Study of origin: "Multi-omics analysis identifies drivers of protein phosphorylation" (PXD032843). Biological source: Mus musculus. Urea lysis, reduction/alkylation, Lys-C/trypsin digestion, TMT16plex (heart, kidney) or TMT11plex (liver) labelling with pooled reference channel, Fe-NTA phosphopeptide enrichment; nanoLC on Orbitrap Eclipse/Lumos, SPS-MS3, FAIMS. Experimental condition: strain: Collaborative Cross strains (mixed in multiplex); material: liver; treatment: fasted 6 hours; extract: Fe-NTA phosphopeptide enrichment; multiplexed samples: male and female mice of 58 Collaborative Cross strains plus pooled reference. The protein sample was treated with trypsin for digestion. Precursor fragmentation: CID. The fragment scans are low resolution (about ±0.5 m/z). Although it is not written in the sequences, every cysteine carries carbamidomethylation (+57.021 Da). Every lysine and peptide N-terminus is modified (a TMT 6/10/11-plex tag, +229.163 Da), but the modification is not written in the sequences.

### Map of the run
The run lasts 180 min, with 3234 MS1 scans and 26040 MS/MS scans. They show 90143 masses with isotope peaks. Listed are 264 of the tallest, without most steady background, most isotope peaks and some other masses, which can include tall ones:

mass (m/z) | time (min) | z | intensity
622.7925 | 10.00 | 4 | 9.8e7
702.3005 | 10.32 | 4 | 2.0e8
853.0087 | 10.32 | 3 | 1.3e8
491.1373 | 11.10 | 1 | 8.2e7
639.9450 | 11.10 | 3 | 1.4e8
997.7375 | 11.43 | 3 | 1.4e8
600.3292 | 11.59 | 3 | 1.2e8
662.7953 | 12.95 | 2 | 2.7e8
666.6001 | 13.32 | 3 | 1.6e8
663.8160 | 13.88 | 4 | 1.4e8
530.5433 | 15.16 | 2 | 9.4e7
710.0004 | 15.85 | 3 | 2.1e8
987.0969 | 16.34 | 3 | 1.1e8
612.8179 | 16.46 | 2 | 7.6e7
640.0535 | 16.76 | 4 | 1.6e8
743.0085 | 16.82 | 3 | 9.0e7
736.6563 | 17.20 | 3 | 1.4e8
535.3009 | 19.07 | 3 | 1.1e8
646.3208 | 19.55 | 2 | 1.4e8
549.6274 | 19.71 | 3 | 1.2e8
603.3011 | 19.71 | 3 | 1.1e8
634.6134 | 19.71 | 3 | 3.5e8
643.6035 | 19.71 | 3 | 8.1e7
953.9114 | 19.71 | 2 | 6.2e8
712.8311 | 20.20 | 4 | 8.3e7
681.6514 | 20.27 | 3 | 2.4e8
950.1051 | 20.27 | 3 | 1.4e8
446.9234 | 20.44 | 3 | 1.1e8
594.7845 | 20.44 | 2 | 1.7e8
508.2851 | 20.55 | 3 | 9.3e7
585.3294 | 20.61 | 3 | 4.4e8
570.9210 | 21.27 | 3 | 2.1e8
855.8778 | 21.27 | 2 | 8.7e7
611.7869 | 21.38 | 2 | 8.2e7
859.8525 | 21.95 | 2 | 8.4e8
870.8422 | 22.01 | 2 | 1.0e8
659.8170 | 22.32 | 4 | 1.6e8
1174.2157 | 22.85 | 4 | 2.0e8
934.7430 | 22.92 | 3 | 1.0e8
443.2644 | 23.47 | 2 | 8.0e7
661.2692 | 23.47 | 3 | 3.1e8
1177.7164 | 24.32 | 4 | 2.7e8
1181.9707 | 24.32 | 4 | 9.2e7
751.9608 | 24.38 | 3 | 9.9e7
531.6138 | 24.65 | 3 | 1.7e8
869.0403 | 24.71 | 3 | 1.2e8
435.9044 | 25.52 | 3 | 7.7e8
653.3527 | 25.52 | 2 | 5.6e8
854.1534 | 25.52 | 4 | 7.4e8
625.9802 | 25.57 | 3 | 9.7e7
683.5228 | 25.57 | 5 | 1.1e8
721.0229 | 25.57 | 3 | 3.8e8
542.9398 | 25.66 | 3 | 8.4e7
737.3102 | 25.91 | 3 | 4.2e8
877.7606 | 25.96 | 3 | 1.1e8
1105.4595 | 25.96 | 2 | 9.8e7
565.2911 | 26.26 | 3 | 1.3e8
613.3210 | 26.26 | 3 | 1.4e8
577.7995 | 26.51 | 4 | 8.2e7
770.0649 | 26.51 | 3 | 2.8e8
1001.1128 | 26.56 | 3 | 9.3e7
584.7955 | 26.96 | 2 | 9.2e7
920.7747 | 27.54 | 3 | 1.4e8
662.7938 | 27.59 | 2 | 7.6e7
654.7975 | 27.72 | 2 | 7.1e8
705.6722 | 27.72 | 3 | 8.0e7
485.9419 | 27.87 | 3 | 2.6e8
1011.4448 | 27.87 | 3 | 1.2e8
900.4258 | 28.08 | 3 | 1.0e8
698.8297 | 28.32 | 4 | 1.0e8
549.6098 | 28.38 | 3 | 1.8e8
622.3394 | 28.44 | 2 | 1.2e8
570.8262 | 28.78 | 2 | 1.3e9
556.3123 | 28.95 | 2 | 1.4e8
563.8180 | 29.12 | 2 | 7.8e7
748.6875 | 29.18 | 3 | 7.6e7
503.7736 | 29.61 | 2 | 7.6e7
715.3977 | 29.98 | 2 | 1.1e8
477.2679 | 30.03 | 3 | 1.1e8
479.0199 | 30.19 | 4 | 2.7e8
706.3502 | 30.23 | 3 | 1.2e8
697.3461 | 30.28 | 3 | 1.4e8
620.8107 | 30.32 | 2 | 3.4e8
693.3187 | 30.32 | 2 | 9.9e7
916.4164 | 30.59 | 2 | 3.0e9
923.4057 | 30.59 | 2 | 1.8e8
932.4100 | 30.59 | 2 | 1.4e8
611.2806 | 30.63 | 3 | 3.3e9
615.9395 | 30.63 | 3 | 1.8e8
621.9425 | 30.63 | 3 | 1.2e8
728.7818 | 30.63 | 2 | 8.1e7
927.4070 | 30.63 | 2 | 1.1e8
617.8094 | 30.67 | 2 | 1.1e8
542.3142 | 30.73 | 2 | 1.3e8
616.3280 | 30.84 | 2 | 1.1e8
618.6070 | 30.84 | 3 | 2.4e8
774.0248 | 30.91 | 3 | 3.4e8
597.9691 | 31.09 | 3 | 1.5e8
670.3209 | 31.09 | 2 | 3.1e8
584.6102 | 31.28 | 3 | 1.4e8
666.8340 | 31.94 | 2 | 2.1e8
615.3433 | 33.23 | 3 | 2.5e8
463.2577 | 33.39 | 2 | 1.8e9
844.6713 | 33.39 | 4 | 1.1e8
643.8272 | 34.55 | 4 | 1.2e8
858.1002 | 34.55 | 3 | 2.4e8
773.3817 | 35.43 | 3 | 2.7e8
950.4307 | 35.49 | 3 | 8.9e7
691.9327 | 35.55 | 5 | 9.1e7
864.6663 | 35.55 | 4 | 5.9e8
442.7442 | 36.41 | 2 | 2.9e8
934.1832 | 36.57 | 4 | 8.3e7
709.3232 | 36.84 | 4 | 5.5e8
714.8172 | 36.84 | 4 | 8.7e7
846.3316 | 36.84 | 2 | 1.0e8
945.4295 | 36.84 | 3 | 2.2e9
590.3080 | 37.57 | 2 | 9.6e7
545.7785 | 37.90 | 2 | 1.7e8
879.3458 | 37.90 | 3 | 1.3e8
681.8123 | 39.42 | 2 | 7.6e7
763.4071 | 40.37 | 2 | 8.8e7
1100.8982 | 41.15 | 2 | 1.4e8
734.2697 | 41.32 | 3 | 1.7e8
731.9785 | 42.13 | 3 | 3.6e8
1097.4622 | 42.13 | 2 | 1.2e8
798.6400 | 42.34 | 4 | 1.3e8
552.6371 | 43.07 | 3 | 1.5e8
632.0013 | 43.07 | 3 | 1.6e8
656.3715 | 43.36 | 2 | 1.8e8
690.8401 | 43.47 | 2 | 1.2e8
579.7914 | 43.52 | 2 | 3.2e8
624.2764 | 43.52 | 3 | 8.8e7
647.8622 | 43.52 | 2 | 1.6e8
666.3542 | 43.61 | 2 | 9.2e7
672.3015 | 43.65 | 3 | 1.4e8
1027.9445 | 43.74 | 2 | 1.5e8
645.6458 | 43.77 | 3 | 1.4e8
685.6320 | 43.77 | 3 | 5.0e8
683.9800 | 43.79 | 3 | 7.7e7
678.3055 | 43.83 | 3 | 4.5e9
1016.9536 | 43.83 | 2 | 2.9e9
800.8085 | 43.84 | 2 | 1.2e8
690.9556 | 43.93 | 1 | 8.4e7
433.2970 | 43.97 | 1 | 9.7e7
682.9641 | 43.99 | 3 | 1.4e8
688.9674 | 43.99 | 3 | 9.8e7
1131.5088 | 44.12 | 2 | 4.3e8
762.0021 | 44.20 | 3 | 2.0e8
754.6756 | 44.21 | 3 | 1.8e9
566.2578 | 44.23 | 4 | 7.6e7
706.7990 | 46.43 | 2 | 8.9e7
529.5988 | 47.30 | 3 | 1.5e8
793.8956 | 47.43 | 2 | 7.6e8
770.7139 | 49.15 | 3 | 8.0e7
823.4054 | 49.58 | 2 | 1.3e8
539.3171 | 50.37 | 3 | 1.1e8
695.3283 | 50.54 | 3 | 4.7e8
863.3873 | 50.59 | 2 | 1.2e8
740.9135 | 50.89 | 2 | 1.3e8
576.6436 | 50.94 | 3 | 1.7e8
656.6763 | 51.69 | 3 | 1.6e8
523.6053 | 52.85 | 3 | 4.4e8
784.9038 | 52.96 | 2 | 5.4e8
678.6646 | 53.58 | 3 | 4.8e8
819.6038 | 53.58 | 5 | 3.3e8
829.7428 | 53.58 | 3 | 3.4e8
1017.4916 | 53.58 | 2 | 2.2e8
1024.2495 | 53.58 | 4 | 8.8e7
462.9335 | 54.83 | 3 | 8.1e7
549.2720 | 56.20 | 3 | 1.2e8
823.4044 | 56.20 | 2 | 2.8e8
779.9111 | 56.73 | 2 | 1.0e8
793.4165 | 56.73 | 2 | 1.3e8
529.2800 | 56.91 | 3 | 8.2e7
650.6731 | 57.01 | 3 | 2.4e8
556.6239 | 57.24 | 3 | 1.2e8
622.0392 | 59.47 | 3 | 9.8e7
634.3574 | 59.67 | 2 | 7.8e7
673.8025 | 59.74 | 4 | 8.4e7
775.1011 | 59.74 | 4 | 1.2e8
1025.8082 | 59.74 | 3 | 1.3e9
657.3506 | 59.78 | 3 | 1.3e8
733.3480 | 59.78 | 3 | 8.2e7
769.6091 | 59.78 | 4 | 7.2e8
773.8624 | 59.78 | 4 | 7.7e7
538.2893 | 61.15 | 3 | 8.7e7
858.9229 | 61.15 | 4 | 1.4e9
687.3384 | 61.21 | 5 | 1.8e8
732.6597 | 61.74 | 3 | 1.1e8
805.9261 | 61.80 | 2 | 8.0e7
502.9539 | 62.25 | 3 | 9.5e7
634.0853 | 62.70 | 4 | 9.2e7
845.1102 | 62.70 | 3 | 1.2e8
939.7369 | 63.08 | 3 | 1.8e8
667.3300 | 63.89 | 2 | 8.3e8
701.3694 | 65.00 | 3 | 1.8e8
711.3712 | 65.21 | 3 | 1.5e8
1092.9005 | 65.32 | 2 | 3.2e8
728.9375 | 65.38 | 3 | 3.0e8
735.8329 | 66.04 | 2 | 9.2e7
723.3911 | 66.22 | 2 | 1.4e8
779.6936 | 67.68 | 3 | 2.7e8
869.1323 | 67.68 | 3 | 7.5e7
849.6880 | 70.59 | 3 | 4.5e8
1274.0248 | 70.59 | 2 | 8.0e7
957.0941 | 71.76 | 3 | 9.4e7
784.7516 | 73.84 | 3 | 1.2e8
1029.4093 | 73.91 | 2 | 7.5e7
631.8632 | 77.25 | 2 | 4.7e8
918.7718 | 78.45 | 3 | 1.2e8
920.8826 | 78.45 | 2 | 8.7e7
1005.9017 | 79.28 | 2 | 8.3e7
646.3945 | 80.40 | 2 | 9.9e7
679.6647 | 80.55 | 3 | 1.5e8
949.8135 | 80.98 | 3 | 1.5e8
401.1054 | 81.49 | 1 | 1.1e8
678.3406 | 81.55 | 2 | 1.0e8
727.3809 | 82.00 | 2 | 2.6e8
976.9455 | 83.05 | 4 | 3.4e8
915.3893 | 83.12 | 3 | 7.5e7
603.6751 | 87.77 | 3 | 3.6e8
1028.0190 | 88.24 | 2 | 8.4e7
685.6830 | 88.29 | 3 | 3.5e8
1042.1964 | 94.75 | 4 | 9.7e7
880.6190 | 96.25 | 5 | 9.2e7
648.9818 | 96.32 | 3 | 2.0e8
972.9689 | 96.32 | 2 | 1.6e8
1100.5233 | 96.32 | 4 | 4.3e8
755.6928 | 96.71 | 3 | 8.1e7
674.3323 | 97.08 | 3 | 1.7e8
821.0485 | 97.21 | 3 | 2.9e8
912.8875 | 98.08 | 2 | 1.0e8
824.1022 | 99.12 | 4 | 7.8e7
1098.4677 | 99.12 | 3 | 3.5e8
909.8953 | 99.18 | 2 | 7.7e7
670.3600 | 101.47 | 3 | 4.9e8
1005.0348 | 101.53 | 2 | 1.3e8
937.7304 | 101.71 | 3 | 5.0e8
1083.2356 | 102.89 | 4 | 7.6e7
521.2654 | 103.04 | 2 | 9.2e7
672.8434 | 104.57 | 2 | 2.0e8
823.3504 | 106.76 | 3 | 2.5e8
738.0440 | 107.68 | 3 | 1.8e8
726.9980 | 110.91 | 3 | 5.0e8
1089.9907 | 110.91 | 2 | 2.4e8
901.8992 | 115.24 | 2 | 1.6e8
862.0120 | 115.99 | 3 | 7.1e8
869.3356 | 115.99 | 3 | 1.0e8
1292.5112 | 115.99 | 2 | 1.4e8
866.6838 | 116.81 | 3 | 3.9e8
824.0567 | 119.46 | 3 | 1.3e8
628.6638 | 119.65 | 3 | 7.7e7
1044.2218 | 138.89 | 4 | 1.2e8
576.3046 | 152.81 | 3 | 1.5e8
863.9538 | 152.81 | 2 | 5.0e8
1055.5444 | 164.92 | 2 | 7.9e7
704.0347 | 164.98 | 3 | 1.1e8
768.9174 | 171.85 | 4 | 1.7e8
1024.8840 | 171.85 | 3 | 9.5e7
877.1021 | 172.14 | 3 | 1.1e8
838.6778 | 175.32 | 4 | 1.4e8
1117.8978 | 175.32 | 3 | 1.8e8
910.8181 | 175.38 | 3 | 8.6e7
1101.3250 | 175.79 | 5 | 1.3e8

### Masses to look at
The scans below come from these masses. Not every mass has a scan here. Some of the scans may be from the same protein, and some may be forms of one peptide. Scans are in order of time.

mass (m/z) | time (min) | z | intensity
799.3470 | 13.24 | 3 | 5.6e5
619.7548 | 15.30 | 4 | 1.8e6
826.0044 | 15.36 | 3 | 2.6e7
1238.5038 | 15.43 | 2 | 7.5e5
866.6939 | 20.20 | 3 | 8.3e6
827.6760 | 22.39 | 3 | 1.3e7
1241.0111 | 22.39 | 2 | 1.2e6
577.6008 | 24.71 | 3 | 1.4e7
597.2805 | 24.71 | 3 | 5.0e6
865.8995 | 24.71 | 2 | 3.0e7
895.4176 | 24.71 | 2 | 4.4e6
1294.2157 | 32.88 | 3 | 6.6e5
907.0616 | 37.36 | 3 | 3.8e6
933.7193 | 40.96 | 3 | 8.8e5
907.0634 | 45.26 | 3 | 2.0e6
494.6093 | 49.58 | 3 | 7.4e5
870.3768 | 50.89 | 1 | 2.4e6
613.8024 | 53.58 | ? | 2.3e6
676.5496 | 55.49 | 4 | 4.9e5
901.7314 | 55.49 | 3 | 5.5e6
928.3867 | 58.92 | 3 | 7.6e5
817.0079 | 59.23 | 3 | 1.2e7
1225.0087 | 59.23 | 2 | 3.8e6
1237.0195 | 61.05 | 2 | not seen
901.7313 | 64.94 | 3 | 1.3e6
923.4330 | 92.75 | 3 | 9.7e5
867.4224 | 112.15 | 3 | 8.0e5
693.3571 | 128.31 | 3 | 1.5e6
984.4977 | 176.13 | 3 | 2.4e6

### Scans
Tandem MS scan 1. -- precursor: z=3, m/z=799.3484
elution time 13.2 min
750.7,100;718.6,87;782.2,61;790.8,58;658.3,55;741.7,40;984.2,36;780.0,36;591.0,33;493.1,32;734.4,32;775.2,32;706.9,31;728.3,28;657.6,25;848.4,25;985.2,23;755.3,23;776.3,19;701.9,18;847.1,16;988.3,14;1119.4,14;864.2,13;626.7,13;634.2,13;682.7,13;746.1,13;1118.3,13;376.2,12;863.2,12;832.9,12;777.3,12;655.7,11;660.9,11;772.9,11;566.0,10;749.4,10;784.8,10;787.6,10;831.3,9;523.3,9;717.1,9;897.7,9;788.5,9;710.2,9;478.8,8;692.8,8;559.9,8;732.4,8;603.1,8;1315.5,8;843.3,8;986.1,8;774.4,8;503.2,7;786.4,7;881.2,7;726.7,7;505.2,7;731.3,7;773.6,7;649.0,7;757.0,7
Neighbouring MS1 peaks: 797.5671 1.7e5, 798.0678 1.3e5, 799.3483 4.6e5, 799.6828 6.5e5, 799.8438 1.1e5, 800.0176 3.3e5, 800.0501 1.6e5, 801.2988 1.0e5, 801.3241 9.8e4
Ranked matches:
1. GNSDDEHPVAS[Phospho]DNDEEK: 0.99
From: RNA polymerase-associated protein LEO1 (Leo1, Q5XJE5)
Peak annotations: 718.6 -> b12-98^2, 790.8 -> y12-98^2, 658.3 -> y9^2, 984.2 -> b7, 591.0 -> b9^2, 493.1 -> b7^2, 775.2 -> y11^2 or b13-98^2, 706.9 -> y10^2, 848.4 -> y13-98^2, 985.2 -> b7 isotope, 847.1 -> b6, 634.2 -> y3, 1118.3 -> y8-98, 376.2 -> y1, 863.2 -> y5, 832.9 -> b14-98^2, 660.9 -> b11-98^2, 749.4 -> y4, 897.7 -> y13^2 or b15-98^2, 710.2 -> b11^2, 603.1 -> b4, 1315.5 -> y9, 726.7 -> y11-98^2, 505.2 -> y2, 731.3 -> y4-18

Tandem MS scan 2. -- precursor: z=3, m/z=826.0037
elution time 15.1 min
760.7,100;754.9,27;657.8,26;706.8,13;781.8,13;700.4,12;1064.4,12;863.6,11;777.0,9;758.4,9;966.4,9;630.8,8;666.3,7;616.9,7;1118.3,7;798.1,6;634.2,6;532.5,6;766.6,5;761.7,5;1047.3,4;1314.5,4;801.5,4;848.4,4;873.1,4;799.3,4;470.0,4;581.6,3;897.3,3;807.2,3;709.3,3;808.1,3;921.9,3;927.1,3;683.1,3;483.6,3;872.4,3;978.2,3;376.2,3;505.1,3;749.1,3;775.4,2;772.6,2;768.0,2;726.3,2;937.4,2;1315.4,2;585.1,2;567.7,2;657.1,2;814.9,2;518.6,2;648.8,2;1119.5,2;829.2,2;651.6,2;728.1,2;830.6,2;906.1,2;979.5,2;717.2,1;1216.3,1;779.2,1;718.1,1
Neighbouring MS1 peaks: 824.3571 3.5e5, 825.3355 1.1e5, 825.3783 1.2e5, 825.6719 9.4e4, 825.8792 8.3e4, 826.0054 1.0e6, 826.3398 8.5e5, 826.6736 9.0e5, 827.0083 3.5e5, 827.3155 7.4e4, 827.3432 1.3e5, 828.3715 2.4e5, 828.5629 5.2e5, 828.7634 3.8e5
Against scan 1, this peptide measures about 79.97 Da heavier. Recurring here: that scan's y1, y2, y3, y5 and y10^2. Moved by the same mass, divided by the ion's charge: scan 1's b4 to 683.1, b6 to 927.1, b7 to 1064.4, b9^2 to 630.8.
Ranked matches:
1. GNS[Phospho]DDEHPVAS[Phospho]DNDEEK: 0.99
From: RNA polymerase-associated protein LEO1 (Leo1, Q5XJE5)
Peak annotations: 706.8 -> y10^2, 700.4 -> b5-98 or b11-98^2, 1064.4 -> b7, 863.6 -> y5, 758.4 -> b12-98^2, 966.4 -> b7-98, 630.8 -> b9^2, 1118.3 -> y8-98, 634.2 -> y3, 848.4 -> y13-98^2, 873.1 -> b14-98^2, 897.3 -> y13^2, 807.2 -> b12^2, 921.9 -> b14^2, 927.1 -> b6, 683.1 -> b4, 483.6 -> b7-98^2, 978.2 -> y6, 376.2 -> y1, 505.1 -> y2, 775.4 -> y11^2, 726.3 -> y11-98^2, 937.4 -> b15-98^2, 585.1 -> b4-98, 1119.5 -> y8-98 isotope

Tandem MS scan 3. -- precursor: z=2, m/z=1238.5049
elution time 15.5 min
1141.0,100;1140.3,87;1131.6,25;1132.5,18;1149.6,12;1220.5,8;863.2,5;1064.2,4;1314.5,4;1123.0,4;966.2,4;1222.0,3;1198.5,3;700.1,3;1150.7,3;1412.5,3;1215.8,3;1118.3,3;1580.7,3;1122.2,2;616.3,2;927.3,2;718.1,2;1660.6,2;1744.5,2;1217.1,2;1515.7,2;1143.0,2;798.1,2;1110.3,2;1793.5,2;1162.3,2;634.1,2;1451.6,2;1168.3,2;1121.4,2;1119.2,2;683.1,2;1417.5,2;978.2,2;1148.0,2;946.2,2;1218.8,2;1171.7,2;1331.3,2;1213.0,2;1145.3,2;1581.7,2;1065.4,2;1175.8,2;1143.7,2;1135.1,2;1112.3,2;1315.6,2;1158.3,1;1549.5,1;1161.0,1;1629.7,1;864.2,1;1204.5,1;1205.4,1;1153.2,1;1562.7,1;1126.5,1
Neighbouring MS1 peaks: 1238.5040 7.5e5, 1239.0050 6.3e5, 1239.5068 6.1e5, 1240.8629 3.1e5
The same neutral mass as scan 2, at another charge and at about the same time. The peaks in common include scan 2's b6, b7 and y5.
Ranked matches:
1. GNS[Phospho]DDEHPVAS[Phospho]DNDEEK: 0.90
From: RNA polymerase-associated protein LEO1 (Leo1, Q5XJE5)
Peak annotations: 863.2 -> y5, 1064.2 -> b7, 966.2 -> b7-98, 1198.5 -> y8-18, 700.1 -> b5-98, 1412.5 -> y10, 1118.3 -> y8-98, 1580.7 -> y12-98, 616.3 -> y3-18, 927.3 -> b6, 1660.6 -> y12-18, 1744.5 -> b14-98, 1515.7 -> b12-98, 798.1 -> b5, 1162.3 -> b9-98, 1451.6 -> y11-98, 1119.2 -> y8-98 isotope, 1581.7 -> y12-98 isotope, 1065.4 -> b7 isotope, 864.2 -> y5 isotope

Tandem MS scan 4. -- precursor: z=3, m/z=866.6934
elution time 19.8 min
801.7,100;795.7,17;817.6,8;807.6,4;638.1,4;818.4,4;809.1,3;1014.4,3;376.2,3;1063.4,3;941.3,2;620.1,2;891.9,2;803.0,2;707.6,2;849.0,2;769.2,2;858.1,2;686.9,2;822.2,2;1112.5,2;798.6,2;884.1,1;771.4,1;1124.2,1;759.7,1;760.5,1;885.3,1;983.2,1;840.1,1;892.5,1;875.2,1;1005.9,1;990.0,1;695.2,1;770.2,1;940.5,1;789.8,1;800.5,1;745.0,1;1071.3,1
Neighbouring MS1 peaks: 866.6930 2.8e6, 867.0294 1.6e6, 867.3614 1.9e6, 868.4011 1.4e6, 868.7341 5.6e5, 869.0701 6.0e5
Ranked matches:
1. LQNS[Phospho]DDEDREQGS[Phospho]DEDK: 0.99
From: RNA polymerase-associated protein LEO1 (Leo1, Q5XJE5)
Peak annotations: 817.6 -> y12-98^2, 638.1 -> y9-98^2, 809.1 -> y11^2, 376.2 -> y1, 1063.4 -> b16-98^2, 707.6 -> b10-98^2, 849.0 -> b12^2

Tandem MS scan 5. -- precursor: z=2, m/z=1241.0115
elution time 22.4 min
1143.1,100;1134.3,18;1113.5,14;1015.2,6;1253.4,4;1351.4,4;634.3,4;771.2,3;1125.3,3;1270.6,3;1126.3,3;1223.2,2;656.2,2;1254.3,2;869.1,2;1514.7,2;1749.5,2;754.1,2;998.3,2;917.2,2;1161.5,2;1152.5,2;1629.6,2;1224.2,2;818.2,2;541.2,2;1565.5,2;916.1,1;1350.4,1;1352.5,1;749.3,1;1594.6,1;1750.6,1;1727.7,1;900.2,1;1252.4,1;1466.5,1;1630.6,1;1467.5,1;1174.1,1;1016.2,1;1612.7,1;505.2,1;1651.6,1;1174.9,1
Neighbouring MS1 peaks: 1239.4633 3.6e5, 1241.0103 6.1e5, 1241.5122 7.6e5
Ranked matches:
1. QNS[Phospho]DDEDQPQVS[Phospho]DEEK: 0.99
From: RNA polymerase-associated protein LEO1 (Leo1, Q5XJE5)
Peak annotations: 1143.1 -> y7 or b8-98, 1113.5 -> b7, 1351.4 -> y9-17, 634.3 -> y3, 771.2 -> b5-98, 1125.3 -> y7-18, 1270.6 -> y9-98, 1223.2 -> b8-18, 656.2 -> b4-98, 869.1 -> b5, 1514.7 -> y11-98, 1749.5 -> b13-98, 754.1 -> b4, 917.2 -> y6-98, 1629.6 -> y12-98, 818.2 -> y5-98, 541.2 -> b3-98, 1565.5 -> b11, 1352.5 -> y9-17 isotope, 1750.6 -> b13-98 isotope, 900.2 -> b6-98, 1630.6 -> y12-98 isotope, 1467.5 -> b11-98

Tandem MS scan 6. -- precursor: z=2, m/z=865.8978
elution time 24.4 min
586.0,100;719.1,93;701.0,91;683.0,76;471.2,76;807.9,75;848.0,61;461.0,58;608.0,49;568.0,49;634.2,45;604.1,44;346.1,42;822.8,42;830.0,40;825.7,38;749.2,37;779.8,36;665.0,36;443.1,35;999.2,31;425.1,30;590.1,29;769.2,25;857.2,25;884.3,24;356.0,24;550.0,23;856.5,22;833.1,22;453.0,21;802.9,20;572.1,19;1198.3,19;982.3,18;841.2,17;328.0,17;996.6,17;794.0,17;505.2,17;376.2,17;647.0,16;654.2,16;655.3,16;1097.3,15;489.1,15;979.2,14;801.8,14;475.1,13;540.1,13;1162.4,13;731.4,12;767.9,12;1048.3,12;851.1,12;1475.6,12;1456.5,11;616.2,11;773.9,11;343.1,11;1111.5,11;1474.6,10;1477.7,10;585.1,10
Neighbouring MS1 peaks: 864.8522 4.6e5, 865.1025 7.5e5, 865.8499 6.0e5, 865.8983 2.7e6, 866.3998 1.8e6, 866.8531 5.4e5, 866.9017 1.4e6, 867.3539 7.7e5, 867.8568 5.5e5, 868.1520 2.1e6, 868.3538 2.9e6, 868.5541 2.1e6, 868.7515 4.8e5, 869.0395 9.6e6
Ranked matches:
1. LQNS[Phospho]DDDEEK: 0.99
From: RNA polymerase-associated protein LEO1 (Leo1, Q5XJE5)
Peak annotations: 471.2 -> b2, 634.2 -> y3, 749.2 -> y4, 443.1 -> a2, 999.2 -> b7-98, 769.2 -> b5-98, 884.3 -> b6-98, 453.0 -> b2-18, 982.3 -> b6, 505.2 -> y2, 376.2 -> y1, 654.2 -> b4-98, 1097.3 -> b7, 979.2 -> y6, 1162.4 -> y8-98, 1048.3 -> y7-98, 616.2 -> y3-18, 343.1 -> b1, 585.1 -> b3

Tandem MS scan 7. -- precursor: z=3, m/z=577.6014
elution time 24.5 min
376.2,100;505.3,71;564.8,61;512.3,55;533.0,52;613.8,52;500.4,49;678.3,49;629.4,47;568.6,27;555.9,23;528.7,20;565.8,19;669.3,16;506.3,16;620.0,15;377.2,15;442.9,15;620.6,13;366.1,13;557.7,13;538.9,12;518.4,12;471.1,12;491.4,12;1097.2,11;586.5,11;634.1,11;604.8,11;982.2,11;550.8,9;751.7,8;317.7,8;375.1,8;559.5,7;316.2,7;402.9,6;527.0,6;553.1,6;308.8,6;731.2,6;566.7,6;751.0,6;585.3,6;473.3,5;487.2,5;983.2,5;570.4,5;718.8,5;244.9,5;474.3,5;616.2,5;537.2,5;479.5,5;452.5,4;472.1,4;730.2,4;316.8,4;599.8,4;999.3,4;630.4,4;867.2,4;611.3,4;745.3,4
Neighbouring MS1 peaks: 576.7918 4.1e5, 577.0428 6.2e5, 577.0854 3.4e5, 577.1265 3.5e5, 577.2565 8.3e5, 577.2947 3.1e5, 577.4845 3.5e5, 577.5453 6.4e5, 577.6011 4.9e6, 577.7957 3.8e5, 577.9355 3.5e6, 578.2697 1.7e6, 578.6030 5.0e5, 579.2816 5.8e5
Same neutral mass as scan 6, in a different charge state and at about the same time. Shared peaks include that scan's b2, b3, b6, b7, y1, y2 and y3.
Ranked matches:
1. LQNS[Phospho]DDDEEK: 0.99
From: RNA polymerase-associated protein LEO1 (Leo1, Q5XJE5)
Peak annotations: 376.2 -> y1, 505.3 -> y2, 564.8 -> b8-98^2 or y7-18^2, 613.8 -> b8^2, 500.4 -> b7-98^2, 678.3 -> b9^2, 629.4 -> b9-98^2, 669.3 -> b9-18^2, 506.3 -> y2 isotope, 377.2 -> y1 isotope, 442.9 -> b6-98^2, 471.1 -> b2, 1097.2 -> b7, 634.1 -> y3, 604.8 -> b8-18^2, 982.2 -> b6, 317.7 -> y3^2, 375.1 -> y4^2, 585.3 -> b3, 487.2 -> y2-18, 983.2 -> b6 isotope, 472.1 -> b2 isotope, 999.3 -> b7-98

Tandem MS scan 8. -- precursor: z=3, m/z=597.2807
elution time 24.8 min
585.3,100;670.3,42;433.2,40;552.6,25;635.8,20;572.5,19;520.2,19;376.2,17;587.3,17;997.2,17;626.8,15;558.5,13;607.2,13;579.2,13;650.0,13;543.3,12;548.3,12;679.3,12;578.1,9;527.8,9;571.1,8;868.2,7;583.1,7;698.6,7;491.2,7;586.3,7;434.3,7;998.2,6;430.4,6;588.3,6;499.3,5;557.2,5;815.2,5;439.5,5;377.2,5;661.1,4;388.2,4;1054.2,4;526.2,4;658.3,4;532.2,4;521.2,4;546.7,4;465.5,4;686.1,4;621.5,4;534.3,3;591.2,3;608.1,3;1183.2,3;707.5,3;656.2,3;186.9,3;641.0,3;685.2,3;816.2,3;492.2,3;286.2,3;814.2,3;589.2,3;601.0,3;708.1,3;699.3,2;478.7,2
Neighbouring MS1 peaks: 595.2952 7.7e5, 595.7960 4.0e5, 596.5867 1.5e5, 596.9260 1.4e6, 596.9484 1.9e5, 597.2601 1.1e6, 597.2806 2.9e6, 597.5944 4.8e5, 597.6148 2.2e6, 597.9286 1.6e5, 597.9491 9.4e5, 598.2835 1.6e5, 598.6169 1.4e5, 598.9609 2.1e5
Ranked matches:
1. LNS[Phospho]DEEGESSGK: 0.99
From: RNA polymerase-associated protein LEO1 (Leo1, Q5XJE5)
Peak annotations: 670.3 -> b10-18^2, 433.2 -> y2, 635.8 -> b9^2, 520.2 -> y3, 376.2 -> y1, 997.2 -> b6, 626.8 -> b9-18^2, 607.2 -> y4, 543.3 -> b8-98^2, 679.3 -> b10^2, 527.8 -> b7^2, 868.2 -> b5, 434.3 -> y2 isotope, 998.2 -> b6 isotope, 499.3 -> b6^2, 377.2 -> y1 isotope, 1054.2 -> b7, 521.2 -> y3 isotope, 608.1 -> y4 isotope, 1183.2 -> b8, 478.7 -> b7-98^2

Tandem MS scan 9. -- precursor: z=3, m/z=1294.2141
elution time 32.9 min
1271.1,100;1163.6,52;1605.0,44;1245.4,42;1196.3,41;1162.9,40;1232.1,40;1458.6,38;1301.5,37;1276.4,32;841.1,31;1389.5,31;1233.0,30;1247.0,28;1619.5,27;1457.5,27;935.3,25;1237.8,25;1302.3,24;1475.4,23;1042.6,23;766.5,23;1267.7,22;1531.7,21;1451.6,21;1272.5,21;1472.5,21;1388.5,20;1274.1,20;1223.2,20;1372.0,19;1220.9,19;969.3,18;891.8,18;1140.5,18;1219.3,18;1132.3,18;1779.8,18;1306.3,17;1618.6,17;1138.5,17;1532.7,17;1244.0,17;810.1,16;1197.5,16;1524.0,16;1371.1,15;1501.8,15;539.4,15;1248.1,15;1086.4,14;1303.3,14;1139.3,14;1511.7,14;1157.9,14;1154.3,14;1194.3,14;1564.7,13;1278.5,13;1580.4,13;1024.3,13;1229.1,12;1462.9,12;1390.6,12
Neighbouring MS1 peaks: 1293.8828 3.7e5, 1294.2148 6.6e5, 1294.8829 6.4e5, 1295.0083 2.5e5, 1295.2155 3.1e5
Ranked matches:
1. QGGYSSQSNYSS[Phospho]PGSSQSYSGPASSYQSSQGGYSR via the M+1 peak: 0.35
2. QGGYSSQSNYSSPGSSQS[Phospho]YSGPASSYQSSQGGYSR via the M+1 peak: 0.15
3. QGGYSSQSNYSSPGS[Phospho]SQSYSGPASSYQSSQGGYSR via the M+1 peak: 0.15
4. QGGYSSQSNYSSPGSS[Phospho]QSYSGPASSYQSSQGGYSR via the M+1 peak: 0.10
5. anything else: 0.25
Localization is not certain.
From: Interleukin enhancer-binding factor 3 (Ilf3, Q9Z1X4), if the peptide is right
Peak annotations for the first candidate: 1162.9 -> y23^2, 1301.5 -> b10, 841.1 -> y8, 1247.0 -> y24^2, 1457.5 -> b12-98 or y14-17, 935.3 -> y18^2, 1302.3 -> b10 isotope, 1042.6 -> y20^2, 766.5 -> y15^2, 1531.7 -> y15, 1472.5 -> y28^2, 1388.5 -> b11, 1372.0 -> y26^2, 969.3 -> y9, 891.8 -> y17^2, 1219.3 -> y11, 1132.3 -> y10, 1306.3 -> y12, 1618.6 -> y16, 1138.5 -> b9, 1532.7 -> y15 isotope, 810.1 -> y16^2, 539.4 -> y5, 1086.4 -> y21^2, 1139.3 -> b9 isotope, 1278.5 -> b23-18^2, 1024.3 -> b8

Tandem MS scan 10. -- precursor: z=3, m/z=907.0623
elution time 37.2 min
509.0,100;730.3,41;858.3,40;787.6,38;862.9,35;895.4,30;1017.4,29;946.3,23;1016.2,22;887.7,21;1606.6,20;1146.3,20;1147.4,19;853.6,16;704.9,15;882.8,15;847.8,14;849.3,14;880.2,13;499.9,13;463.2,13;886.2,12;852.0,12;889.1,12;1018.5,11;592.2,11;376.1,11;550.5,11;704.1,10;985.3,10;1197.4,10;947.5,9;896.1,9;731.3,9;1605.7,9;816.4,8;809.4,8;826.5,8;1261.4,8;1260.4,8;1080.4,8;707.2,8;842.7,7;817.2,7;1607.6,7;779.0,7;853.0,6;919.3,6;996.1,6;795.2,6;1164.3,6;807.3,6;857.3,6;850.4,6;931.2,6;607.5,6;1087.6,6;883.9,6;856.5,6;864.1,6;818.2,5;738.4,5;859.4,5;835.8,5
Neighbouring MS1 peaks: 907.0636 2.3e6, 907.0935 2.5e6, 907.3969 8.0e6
Ranked matches:
1. GNSELSEAENM[Oxidation]DT[Phospho]PPDDESK: 0.99
From: Interleukin enhancer-binding factor 3 (Ilf3, Q9Z1X4)
Peak annotations: 509.0 -> y7^2 or b8^2, 730.3 -> b5 or y10^2, 787.6 -> y11^2, 1017.4 -> b8, 946.3 -> b7, 1016.2 -> y7, 887.7 -> y13^2, 1146.3 -> b9, 463.2 -> y2, 1018.5 -> b8 isotope, 592.2 -> y3, 376.1 -> y1, 704.1 -> b11^2, 1197.4 -> y8, 947.5 -> b7 isotope, 1260.4 -> b10, 707.2 -> y4, 842.7 -> y12-18^2, 919.3 -> y6, 738.4 -> y11-98^2

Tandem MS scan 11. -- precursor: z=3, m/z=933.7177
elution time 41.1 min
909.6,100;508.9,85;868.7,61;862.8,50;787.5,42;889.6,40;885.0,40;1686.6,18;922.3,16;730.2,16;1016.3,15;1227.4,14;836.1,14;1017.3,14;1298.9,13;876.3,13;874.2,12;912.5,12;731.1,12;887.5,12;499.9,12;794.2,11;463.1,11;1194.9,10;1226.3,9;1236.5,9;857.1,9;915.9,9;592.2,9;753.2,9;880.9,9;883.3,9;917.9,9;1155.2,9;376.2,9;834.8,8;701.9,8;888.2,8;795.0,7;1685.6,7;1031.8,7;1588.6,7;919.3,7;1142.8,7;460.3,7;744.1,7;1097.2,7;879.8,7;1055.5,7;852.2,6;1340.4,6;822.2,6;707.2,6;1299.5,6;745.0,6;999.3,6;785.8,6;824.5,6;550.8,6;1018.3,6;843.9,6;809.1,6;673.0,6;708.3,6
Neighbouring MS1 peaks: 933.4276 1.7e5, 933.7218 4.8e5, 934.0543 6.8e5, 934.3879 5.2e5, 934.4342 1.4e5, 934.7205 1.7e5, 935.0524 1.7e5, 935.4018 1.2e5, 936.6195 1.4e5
Against scan 10, the neutral mass is about 79.97 Da heavier. Shared peaks include that scan's y1, y2, y3, y4, y6, y7, y11^2 and y13^2. Moved by the same mass, divided by the ion's charge: that scan's b8 to 1097.2, b9 to 1226.3, b10 to 1340.4, b11^2 to 744.1.
Ranked matches:
1. GNSELS[Phospho]EAENM[Oxidation]DT[Phospho]PPDDESK: 0.70
2. GNS[Phospho]ELSEAENM[Oxidation]DT[Phospho]PPDDESK: 0.25
Localization is not certain.
From: Interleukin enhancer-binding factor 3 (Ilf3, Q9Z1X4)
Peak annotations for the first candidate: 508.9 -> y7^2, 787.5 -> y11^2, 730.2 -> b5 or y10^2, 1016.3 -> y7, 887.5 -> y13^2, 463.1 -> y2, 1226.3 -> b9, 592.2 -> y3, 753.2 -> b12-98^2, 883.3 -> b13-18^2, 376.2 -> y1, 1685.6 -> b13-98, 919.3 -> y6, 744.1 -> b11^2, 1097.2 -> b8, 1055.5 -> b17-98^2, 852.2 -> y12^2, 1340.4 -> b10, 822.2 -> y5, 707.2 -> y4

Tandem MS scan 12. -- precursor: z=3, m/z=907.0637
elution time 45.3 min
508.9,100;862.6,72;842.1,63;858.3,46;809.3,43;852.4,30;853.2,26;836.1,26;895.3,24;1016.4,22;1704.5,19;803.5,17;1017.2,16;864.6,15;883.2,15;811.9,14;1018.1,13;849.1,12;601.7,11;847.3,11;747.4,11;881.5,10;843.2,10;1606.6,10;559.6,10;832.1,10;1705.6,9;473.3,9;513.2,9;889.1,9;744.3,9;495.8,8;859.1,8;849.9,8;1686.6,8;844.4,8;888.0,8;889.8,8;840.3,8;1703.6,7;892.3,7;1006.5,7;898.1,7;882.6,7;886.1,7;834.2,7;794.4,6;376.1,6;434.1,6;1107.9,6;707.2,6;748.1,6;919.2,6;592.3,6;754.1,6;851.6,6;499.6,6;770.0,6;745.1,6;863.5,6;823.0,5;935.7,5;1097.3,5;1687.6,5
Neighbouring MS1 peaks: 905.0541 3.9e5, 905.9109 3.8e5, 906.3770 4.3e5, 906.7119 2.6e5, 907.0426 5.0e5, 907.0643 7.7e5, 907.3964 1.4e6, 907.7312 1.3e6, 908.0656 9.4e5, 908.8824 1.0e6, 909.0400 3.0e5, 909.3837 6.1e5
Ranked matches:
1. GNSELS[Phospho]EAENM[Oxidation]DTPPDDESK: 0.50
2. GNS[Phospho]ELSEAENM[Oxidation]DTPPDDESK: 0.40
Localization is not certain.
From: Interleukin enhancer-binding factor 3 (Ilf3, Q9Z1X4)
Peak annotations for the first candidate: 508.9 -> y7^2, 852.4 -> b13^2 or b14-98^2, 1016.4 -> y7, 803.5 -> b13-98^2 or y12-17^2, 1017.2 -> y7 isotope, 811.9 -> y12^2, 847.3 -> y13^2, 747.4 -> y11^2, 559.6 -> y8^2, 744.3 -> b11^2, 1703.6 -> b13, 376.1 -> y1, 592.3 -> y3, 1097.3 -> b8

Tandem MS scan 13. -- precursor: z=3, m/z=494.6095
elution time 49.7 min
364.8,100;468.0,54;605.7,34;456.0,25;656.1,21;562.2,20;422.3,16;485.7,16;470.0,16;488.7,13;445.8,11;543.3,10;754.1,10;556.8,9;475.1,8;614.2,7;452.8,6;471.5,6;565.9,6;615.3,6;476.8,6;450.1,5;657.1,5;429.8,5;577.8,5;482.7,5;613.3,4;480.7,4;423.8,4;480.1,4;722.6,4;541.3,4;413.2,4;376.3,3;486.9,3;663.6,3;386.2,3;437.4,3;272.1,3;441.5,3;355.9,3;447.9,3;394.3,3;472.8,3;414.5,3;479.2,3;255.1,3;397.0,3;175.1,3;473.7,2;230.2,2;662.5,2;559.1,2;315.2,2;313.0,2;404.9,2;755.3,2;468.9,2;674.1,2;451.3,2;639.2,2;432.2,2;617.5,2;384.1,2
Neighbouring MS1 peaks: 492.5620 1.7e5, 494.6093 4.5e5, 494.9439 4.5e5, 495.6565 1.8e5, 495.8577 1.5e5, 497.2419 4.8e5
Ranked matches:
1. S[Phospho]LEDVKPR: 0.95
From: Protein PRRC2C (Prrc2c, Q3TLH4)
Peak annotations: 364.8 -> y4^2, 605.7 -> b6^2 or b7-98^2, 422.3 -> y5^2, 488.7 -> p-18^3, 543.3 -> y7^2, 754.1 -> b4, 556.8 -> b6-98^2, 541.3 -> b3-98, 272.1 -> y2, 397.0 -> b1, 175.1 -> y1, 755.3 -> b4 isotope, 639.2 -> b3

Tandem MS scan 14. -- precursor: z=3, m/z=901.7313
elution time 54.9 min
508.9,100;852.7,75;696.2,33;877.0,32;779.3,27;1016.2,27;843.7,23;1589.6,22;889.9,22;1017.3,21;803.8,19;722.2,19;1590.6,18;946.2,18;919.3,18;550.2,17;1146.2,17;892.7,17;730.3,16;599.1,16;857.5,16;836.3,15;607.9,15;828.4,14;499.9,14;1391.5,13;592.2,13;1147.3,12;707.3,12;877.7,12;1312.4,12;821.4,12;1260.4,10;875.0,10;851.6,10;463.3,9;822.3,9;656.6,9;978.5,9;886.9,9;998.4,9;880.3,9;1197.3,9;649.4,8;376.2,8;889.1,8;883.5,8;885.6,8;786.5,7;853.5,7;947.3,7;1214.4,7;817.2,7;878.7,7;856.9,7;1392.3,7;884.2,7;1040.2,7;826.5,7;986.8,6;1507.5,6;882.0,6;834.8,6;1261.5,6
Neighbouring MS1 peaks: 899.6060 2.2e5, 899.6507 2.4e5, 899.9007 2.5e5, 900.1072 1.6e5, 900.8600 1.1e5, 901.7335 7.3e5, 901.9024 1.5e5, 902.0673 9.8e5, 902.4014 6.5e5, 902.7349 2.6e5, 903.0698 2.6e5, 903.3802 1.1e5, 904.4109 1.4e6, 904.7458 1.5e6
Against scan 10, this peptide measures about 15.99 Da lighter. Shared peaks include that scan's b10, y1, y2, y3, y4, y6, y7 and y8. Shifted by that mass, divided by the ion's charge: scan 10's b11^2 to 696.2, y11^2 to 779.3.
Ranked matches:
1. GNSELSEAENMDT[Phospho]PPDDESK: 0.99
From: Interleukin enhancer-binding factor 3 (Ilf3, Q9Z1X4)
Peak annotations: 508.9 -> y7^2, 696.2 -> b11^2, 779.3 -> y11^2, 1016.2 -> y7, 843.7 -> y12^2 or b14-98^2, 722.2 -> y10^2, 946.2 -> b7, 919.3 -> y6, 550.2 -> y8-98^2, 1146.2 -> b9, 892.7 -> b14^2 or b15-98^2, 730.3 -> b5 or y11-98^2, 599.1 -> b4-18 or y8^2, 607.9 -> y9-98^2, 1391.5 -> b11, 592.2 -> y3, 1147.3 -> b9 isotope, 707.3 -> y4, 1312.4 -> y9, 1260.4 -> b10, 463.3 -> y2, 656.6 -> y9^2, 998.4 -> y7-18, 1197.3 -> y8, 376.2 -> y1, 947.3 -> b7 isotope, 1214.4 -> y9-98, 817.2 -> b6, 834.8 -> y12-18^2, 1261.5 -> b10 isotope

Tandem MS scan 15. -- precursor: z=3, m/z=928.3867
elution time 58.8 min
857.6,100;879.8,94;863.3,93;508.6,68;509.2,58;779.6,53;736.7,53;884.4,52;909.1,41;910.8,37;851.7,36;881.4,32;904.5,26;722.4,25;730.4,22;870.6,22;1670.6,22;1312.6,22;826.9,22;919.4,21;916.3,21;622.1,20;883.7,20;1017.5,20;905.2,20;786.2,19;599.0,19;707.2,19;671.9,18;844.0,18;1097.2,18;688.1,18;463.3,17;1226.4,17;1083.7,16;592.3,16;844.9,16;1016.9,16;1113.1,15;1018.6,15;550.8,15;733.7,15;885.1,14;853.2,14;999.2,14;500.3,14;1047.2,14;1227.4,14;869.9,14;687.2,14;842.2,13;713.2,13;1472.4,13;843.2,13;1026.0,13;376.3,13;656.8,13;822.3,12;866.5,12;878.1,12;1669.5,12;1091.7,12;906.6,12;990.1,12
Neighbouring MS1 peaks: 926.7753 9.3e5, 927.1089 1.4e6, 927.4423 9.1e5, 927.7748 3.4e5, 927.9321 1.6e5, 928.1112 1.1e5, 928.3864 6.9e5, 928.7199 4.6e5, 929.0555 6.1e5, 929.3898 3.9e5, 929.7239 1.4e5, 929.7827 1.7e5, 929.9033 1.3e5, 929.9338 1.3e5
Compared with scan 14, the neutral mass is about 79.97 Da heavier. The peaks in common include that scan's y3, y4, y6, y7^2, y9, y9^2, y10^2 and y11^2. Moved by the same mass, divided by the ion's charge: that scan's b9 to 1226.4, b11^2 to 736.7.
Ranked matches:
1. GNSELS[Phospho]EAENMDT[Phospho]PPDDESK: 0.80
2. GNS[Phospho]ELSEAENMDT[Phospho]PPDDESK: 0.15
Localization is not certain.
From: Interleukin enhancer-binding factor 3 (Ilf3, Q9Z1X4)
Peak annotations for the first candidate: 879.8 -> y13^2, 509.2 -> y7^2, 779.6 -> y11^2, 736.7 -> b11^2, 884.4 -> b13^2, 722.4 -> y10^2, 730.4 -> b5, 1312.6 -> y9, 919.4 -> y6, 622.1 -> b10-98^2, 707.2 -> y4, 844.0 -> y12^2, 463.3 -> y2, 1226.4 -> b9, 592.3 -> y3, 1227.4 -> b9 isotope, 376.3 -> y1, 656.8 -> y9^2, 822.3 -> y5, 990.1 -> b16-98^2

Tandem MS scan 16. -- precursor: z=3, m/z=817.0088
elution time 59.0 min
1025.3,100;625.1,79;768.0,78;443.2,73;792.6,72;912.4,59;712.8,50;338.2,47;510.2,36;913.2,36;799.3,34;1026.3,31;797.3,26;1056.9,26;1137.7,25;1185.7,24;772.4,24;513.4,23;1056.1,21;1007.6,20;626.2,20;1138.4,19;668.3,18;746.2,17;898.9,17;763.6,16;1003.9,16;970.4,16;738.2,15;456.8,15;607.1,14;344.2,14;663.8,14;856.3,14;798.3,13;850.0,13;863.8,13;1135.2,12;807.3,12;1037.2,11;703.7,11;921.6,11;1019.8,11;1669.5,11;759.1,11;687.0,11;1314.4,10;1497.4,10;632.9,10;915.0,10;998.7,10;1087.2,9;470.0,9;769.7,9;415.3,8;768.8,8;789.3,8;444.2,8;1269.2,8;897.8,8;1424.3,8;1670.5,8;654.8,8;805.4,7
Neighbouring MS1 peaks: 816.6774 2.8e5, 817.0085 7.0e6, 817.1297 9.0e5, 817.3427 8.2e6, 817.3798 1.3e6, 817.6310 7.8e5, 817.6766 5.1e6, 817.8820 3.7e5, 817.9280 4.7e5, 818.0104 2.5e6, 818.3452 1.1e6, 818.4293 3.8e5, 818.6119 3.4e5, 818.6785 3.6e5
Ranked matches:
1. NVPQEDICEDS[Phospho]DIDGDYR: 0.99
From: Importin subunit alpha-3 (Kpna4, O35343)
Peak annotations: 625.1 -> y5, 443.2 -> b2, 912.4 -> b6, 712.8 -> y11^2, 338.2 -> y2, 510.2 -> y4, 913.2 -> b6 isotope, 799.3 -> b11^2, 797.3 -> b5, 1056.9 -> b16^2, 513.4 -> b7^2, 1007.6 -> b16-98^2, 626.2 -> y5 isotope, 668.3 -> b4, 1003.9 -> y16^2, 970.4 -> b14^2, 738.2 -> y6, 456.8 -> b6^2, 607.1 -> y5-18, 344.2 -> b1, 663.8 -> y11-98^2, 856.3 -> b12^2, 798.3 -> b5 isotope, 863.8 -> b13-98^2, 1135.2 -> y9, 807.3 -> b12-98^2, 703.7 -> y11-18^2, 921.6 -> b14-98^2, 1314.4 -> b9, 632.9 -> y10^2, 998.7 -> b15^2, 769.7 -> y12^2, 415.3 -> a2, 444.2 -> b2 isotope, 1424.3 -> y11

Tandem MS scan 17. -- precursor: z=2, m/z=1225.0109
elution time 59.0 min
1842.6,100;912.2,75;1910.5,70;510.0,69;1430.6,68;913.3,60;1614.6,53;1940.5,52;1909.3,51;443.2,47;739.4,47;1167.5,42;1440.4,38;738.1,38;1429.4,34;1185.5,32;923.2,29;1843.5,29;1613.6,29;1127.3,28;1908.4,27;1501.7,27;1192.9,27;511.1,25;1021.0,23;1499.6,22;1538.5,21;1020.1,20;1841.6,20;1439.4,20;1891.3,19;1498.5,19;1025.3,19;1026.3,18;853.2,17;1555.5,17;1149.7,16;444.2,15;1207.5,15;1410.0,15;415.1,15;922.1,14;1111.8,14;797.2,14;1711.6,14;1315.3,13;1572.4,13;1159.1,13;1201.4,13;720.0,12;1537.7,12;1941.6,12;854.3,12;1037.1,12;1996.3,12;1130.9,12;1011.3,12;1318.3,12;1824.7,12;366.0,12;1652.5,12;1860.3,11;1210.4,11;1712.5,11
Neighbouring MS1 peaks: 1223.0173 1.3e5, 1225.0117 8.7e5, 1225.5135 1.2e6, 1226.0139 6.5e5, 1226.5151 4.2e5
The same neutral mass as scan 16, in a different charge state and at about the same time. Recurring here: scan 16's b2, b5, b6, y4 and y6.
Ranked matches:
1. NVPQEDICEDS[Phospho]DIDGDYR: 0.99
From: Importin subunit alpha-3 (Kpna4, O35343)
Peak annotations: 912.2 -> b6, 1910.5 -> y15 isotope, 510.0 -> y4, 1909.3 -> y15, 443.2 -> b2, 1167.5 -> b8-18, 738.1 -> y6, 1429.4 -> b10, 1185.5 -> b8, 1613.6 -> b12-98, 511.1 -> y4 isotope, 1020.1 -> y8, 1841.6 -> b14-98, 1439.4 -> y12-98, 1498.5 -> b11-98, 1025.3 -> b7, 853.2 -> y7, 444.2 -> b2 isotope, 415.1 -> a2, 922.1 -> y8-98, 797.2 -> b5, 1711.6 -> b12, 854.3 -> y7 isotope, 1824.7 -> b13, 1652.5 -> y13, 1712.5 -> b12 isotope

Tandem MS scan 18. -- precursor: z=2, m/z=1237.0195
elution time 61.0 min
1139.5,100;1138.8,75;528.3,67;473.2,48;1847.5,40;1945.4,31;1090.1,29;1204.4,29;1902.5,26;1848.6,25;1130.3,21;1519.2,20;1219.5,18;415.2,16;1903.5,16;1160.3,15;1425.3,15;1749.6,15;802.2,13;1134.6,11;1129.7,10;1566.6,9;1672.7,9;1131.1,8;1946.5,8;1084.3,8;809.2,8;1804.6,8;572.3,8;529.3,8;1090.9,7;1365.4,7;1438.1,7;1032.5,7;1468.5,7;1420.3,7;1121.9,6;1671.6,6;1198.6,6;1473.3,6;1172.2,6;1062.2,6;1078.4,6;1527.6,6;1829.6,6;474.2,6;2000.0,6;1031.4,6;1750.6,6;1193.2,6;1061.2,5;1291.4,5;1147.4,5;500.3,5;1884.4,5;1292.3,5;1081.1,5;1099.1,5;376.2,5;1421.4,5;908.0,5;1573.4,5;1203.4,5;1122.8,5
Ranked matches:
1. NAIPS[Phospho]DS[Phospho]EADS[Phospho]DTEVPK: 0.98
From: RNA polymerase-associated protein LEO1 (Leo1, Q5XJE5)
Peak annotations: 528.3 -> b3, 473.2 -> y2, 1847.5 -> y14-98, 1945.4 -> y14, 1848.6 -> y13, 415.2 -> b2, 802.2 -> y5, 1566.6 -> y11, 1946.5 -> y14 isotope, 1084.3 -> y7, 572.3 -> y3, 529.3 -> b3 isotope, 1468.5 -> y11-98, 1671.6 -> b12, 474.2 -> y2 isotope, 1291.4 -> b10-98, 500.3 -> a3, 1884.4 -> b14-17, 1292.3 -> b10-98 isotope, 376.2 -> y1, 1573.4 -> b12-98, 1203.4 -> b8

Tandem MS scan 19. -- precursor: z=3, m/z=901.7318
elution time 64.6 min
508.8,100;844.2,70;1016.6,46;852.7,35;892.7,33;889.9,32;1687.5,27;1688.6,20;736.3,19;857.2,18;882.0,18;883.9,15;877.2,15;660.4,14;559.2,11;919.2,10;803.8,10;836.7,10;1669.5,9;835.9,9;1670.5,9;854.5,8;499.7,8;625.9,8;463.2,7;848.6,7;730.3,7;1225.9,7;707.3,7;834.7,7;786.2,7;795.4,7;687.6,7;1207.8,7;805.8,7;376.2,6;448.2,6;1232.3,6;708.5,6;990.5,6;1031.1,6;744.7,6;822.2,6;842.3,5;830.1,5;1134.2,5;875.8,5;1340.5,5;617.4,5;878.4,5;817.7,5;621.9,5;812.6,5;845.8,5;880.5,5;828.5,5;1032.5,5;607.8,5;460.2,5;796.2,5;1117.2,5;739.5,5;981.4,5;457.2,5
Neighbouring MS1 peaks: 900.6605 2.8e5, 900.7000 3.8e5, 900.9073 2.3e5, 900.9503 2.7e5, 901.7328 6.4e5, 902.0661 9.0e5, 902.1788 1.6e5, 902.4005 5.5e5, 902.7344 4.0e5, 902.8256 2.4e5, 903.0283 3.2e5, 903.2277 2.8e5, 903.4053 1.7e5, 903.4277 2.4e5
The same precursor as scan 14, but 10 min later. A modification may sit on another residue here, which would move the fragments between the two sites. The peaks in common include scan 14's y1, y2, y4, y6, y7 and y7^2.
Ranked matches:
1. GNSELS[Phospho]EAENMDTPPDDESK: 0.95
From: Interleukin enhancer-binding factor 3 (Ilf3, Q9Z1X4)
Peak annotations: 508.8 -> y7^2, 844.2 -> b13^2, 1016.6 -> y7, 892.7 -> b14^2, 1687.5 -> b13, 1688.6 -> b13 isotope, 736.3 -> b11^2, 883.9 -> b14-18^2, 559.2 -> y8^2, 919.2 -> y6, 803.8 -> y12^2, 1669.5 -> b13-18, 1670.5 -> b13-18 isotope, 463.2 -> y2, 730.3 -> b5, 707.3 -> y4, 376.2 -> y1, 1232.3 -> y9, 744.7 -> b12-98^2, 822.2 -> y5, 1340.5 -> b10, 621.9 -> b10-98^2, 739.5 -> y11^2

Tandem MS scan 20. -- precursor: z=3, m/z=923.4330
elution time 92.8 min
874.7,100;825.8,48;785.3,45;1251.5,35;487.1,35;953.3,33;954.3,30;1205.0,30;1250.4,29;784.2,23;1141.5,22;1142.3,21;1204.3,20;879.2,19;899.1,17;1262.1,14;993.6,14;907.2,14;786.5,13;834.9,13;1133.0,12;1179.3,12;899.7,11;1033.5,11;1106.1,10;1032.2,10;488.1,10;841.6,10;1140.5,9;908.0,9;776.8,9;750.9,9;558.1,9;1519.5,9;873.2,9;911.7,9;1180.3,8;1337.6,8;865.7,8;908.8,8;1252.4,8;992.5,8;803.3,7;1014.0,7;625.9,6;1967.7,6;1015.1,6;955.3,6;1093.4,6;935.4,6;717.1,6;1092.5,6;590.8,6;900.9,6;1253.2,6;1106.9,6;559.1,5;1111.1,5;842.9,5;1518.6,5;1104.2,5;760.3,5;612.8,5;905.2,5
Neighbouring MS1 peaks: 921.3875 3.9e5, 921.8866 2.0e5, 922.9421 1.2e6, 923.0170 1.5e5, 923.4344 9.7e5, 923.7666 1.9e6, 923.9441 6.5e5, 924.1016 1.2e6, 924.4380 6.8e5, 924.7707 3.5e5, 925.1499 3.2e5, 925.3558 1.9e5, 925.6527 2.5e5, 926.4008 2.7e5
Ranked matches:
1. LSPEEPAPEAPETPET[Phospho]PEAPGGSAV: 0.50
2. LSPEEPAPEAPET[Phospho]PETPEAPGGSAV: 0.40
Localization is not certain.
From: TSC22 domain family protein 3 (Tsc22d3, Q9Z2S7)
Peak annotations for the first candidate: 785.3 -> b5, 487.1 -> y6, 953.3 -> b7, 1250.4 -> b10, 784.2 -> y9, 1141.5 -> b19^2, 786.5 -> b5 isotope, 1179.3 -> b9, 1106.1 -> b18^2, 488.1 -> y6 isotope, 558.1 -> y7, 1180.3 -> b9 isotope, 992.5 -> b17-98^2, 1093.4 -> y12-98, 935.4 -> b7-18, 1092.5 -> b19-98^2, 1518.6 -> y15

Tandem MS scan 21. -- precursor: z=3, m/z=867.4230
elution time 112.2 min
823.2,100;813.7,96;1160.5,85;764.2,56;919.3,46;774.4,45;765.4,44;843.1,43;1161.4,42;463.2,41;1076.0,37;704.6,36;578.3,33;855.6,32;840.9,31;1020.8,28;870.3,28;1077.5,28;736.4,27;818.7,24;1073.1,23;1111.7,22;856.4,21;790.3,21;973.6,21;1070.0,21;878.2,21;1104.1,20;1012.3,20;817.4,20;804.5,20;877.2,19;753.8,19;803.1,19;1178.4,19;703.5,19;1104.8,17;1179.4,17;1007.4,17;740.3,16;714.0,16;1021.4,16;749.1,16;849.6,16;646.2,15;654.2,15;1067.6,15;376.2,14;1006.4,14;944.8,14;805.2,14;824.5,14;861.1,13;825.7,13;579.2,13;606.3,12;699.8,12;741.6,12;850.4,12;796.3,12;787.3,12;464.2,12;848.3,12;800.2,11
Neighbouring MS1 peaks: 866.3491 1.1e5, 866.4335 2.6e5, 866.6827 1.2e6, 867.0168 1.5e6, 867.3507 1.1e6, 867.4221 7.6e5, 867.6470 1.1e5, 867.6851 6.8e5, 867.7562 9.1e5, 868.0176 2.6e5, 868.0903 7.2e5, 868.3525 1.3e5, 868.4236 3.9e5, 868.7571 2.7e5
Ranked matches:
1. SMPTSQS[Phospho]HGSLTAELWDSK: 0.45
2. SMPTSQSHGS[Phospho]LTAELWDSK: 0.20
3. SMPTS[Phospho]QSHGSLTAELWDSK: 0.20
4. SMPT[Phospho]SQSHGSLTAELWDSK: 0.05
Localization is not certain.
From: Protein PRRC2C (Prrc2c, Q3TLH4)
Peak annotations for the first candidate: 813.7 -> b14-98^2, 764.2 -> y4, 919.3 -> b15^2, 463.2 -> y2, 578.3 -> y3, 870.3 -> y13^2 or b15-98^2, 1077.5 -> y7, 1012.3 -> b16^2, 1178.4 -> y8, 1179.4 -> y8 isotope, 749.1 -> b13-98^2, 376.2 -> y1, 1006.4 -> y6, 579.2 -> y3 isotope, 606.3 -> b10-98^2, 787.3 -> y12^2, 464.2 -> y2 isotope

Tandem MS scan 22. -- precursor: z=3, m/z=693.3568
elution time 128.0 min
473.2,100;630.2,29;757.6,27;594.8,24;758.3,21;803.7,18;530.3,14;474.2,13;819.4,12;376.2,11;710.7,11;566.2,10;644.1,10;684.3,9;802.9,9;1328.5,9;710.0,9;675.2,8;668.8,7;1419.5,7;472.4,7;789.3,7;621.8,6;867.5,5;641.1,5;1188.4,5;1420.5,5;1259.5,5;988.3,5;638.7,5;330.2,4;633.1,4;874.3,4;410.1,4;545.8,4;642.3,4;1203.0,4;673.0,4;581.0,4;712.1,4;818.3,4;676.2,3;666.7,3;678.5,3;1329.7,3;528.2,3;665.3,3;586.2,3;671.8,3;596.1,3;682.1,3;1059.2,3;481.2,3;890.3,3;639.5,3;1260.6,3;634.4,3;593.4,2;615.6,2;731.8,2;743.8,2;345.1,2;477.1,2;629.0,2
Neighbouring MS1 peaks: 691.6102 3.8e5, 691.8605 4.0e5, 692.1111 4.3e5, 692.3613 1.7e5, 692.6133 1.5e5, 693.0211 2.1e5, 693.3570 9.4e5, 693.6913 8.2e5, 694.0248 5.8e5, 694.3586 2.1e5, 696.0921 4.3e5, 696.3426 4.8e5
Ranked matches:
1. PGS[Phospho]LPLNAEACWPK: 0.99
From: Hydroxymethylglutaryl-CoA synthase, cytoplasmic (Hmgcs1, Q8JZK9)
Peak annotations: 473.2 -> y2, 630.2 -> b10^2, 594.8 -> b9^2, 803.7 -> b12^2, 530.3 -> b8^2, 474.2 -> y2 isotope, 819.4 -> y4, 376.2 -> y1, 710.7 -> b11^2, 566.2 -> b4-98, 802.9 -> b13-98^2, 1419.5 -> b11, 1188.4 -> b9, 1420.5 -> b11 isotope, 1259.5 -> b10, 988.3 -> b7, 874.3 -> b6, 642.3 -> y3-17, 481.2 -> b8-98^2, 1260.6 -> b10 isotope

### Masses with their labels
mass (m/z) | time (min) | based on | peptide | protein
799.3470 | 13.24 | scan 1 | GNSDDEHPVAS[Phospho]DNDEEK | Leo1
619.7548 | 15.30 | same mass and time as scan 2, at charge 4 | GNS[Phospho]DDEHPVAS[Phospho]DNDEEK | Leo1
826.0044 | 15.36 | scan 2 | GNS[Phospho]DDEHPVAS[Phospho]DNDEEK | Leo1
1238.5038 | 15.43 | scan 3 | GNS[Phospho]DDEHPVAS[Phospho]DNDEEK | Leo1
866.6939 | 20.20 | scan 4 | LQNS[Phospho]DDEDREQGS[Phospho]DEDK | Leo1
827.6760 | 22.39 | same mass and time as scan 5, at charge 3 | QNS[Phospho]DDEDQPQVS[Phospho]DEEK | Leo1
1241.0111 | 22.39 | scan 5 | QNS[Phospho]DDEDQPQVS[Phospho]DEEK | Leo1
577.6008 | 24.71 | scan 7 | LQNS[Phospho]DDDEEK | Leo1
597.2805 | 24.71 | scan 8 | LNS[Phospho]DEEGESSGK | Leo1
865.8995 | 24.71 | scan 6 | LQNS[Phospho]DDDEEK | Leo1
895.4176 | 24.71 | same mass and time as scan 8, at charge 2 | LNS[Phospho]DEEGESSGK | Leo1
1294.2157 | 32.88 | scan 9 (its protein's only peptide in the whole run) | QGGYSSQSNYSS[Phospho]PGSSQSYSGPASSYQSSQGGYSR via the M+1 peak (only a guess) | Ilf3, if the peptide is right (rests on one peptide)
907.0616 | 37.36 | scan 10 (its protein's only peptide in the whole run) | GNSELSEAENM[Oxidation]DT[Phospho]PPDDESK | Ilf3 (rests on one peptide)
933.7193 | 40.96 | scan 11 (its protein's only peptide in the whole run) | GNSELS[Phospho]EAENM[Oxidation]DT[Phospho]PPDDESK (site uncertain) | Ilf3 (rests on one peptide)
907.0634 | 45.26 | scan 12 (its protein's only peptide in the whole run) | GNSELS[Phospho]EAENM[Oxidation]DTPPDDESK (site uncertain) | Ilf3 (rests on one peptide)
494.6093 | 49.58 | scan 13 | S[Phospho]LEDVKPR | Prrc2c
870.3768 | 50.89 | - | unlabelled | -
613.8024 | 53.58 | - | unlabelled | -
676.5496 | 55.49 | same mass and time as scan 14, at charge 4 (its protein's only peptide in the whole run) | GNSELSEAENMDT[Phospho]PPDDESK | Ilf3 (rests on one peptide)
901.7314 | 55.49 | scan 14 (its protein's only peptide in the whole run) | GNSELSEAENMDT[Phospho]PPDDESK | Ilf3 (rests on one peptide)
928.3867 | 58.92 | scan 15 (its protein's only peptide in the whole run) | GNSELS[Phospho]EAENMDT[Phospho]PPDDESK (site uncertain) | Ilf3 (rests on one peptide)
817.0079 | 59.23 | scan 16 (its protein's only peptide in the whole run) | NVPQEDICEDS[Phospho]DIDGDYR | Kpna4 (rests on one peptide)
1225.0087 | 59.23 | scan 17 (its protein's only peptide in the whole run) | NVPQEDICEDS[Phospho]DIDGDYR | Kpna4 (rests on one peptide)
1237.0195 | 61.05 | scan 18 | NAIPS[Phospho]DS[Phospho]EADS[Phospho]DTEVPK | Leo1
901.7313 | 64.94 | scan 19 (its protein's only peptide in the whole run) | GNSELS[Phospho]EAENMDTPPDDESK | Ilf3 (rests on one peptide)
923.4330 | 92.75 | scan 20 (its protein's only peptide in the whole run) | LSPEEPAPEAPETPET[Phospho]PEAPGGSAV (site uncertain) | Tsc22d3 (rests on one peptide)
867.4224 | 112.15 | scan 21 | SMPTSQS[Phospho]HGSLTAELWDSK (site uncertain) | Prrc2c
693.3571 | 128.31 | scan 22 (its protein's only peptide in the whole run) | PGS[Phospho]LPLNAEACWPK | Hmgcs1 (rests on one peptide)
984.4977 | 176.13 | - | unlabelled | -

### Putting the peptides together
- Scans 1, 2, 3, 4, 5, 6, 7, 8 and 18: 6 peptides of RNA polymerase-associated protein LEO1 (Leo1, Q5XJE5). These scans cover residues 159-185, 211-243, 291-307 and 629-640 of its 667 residues.
- Scans 13 and 21: 2 peptides of Protein PRRC2C (Prrc2c, Q3TLH4). These scans cover residues 853-860 and 1929-1947 of its 2846 residues.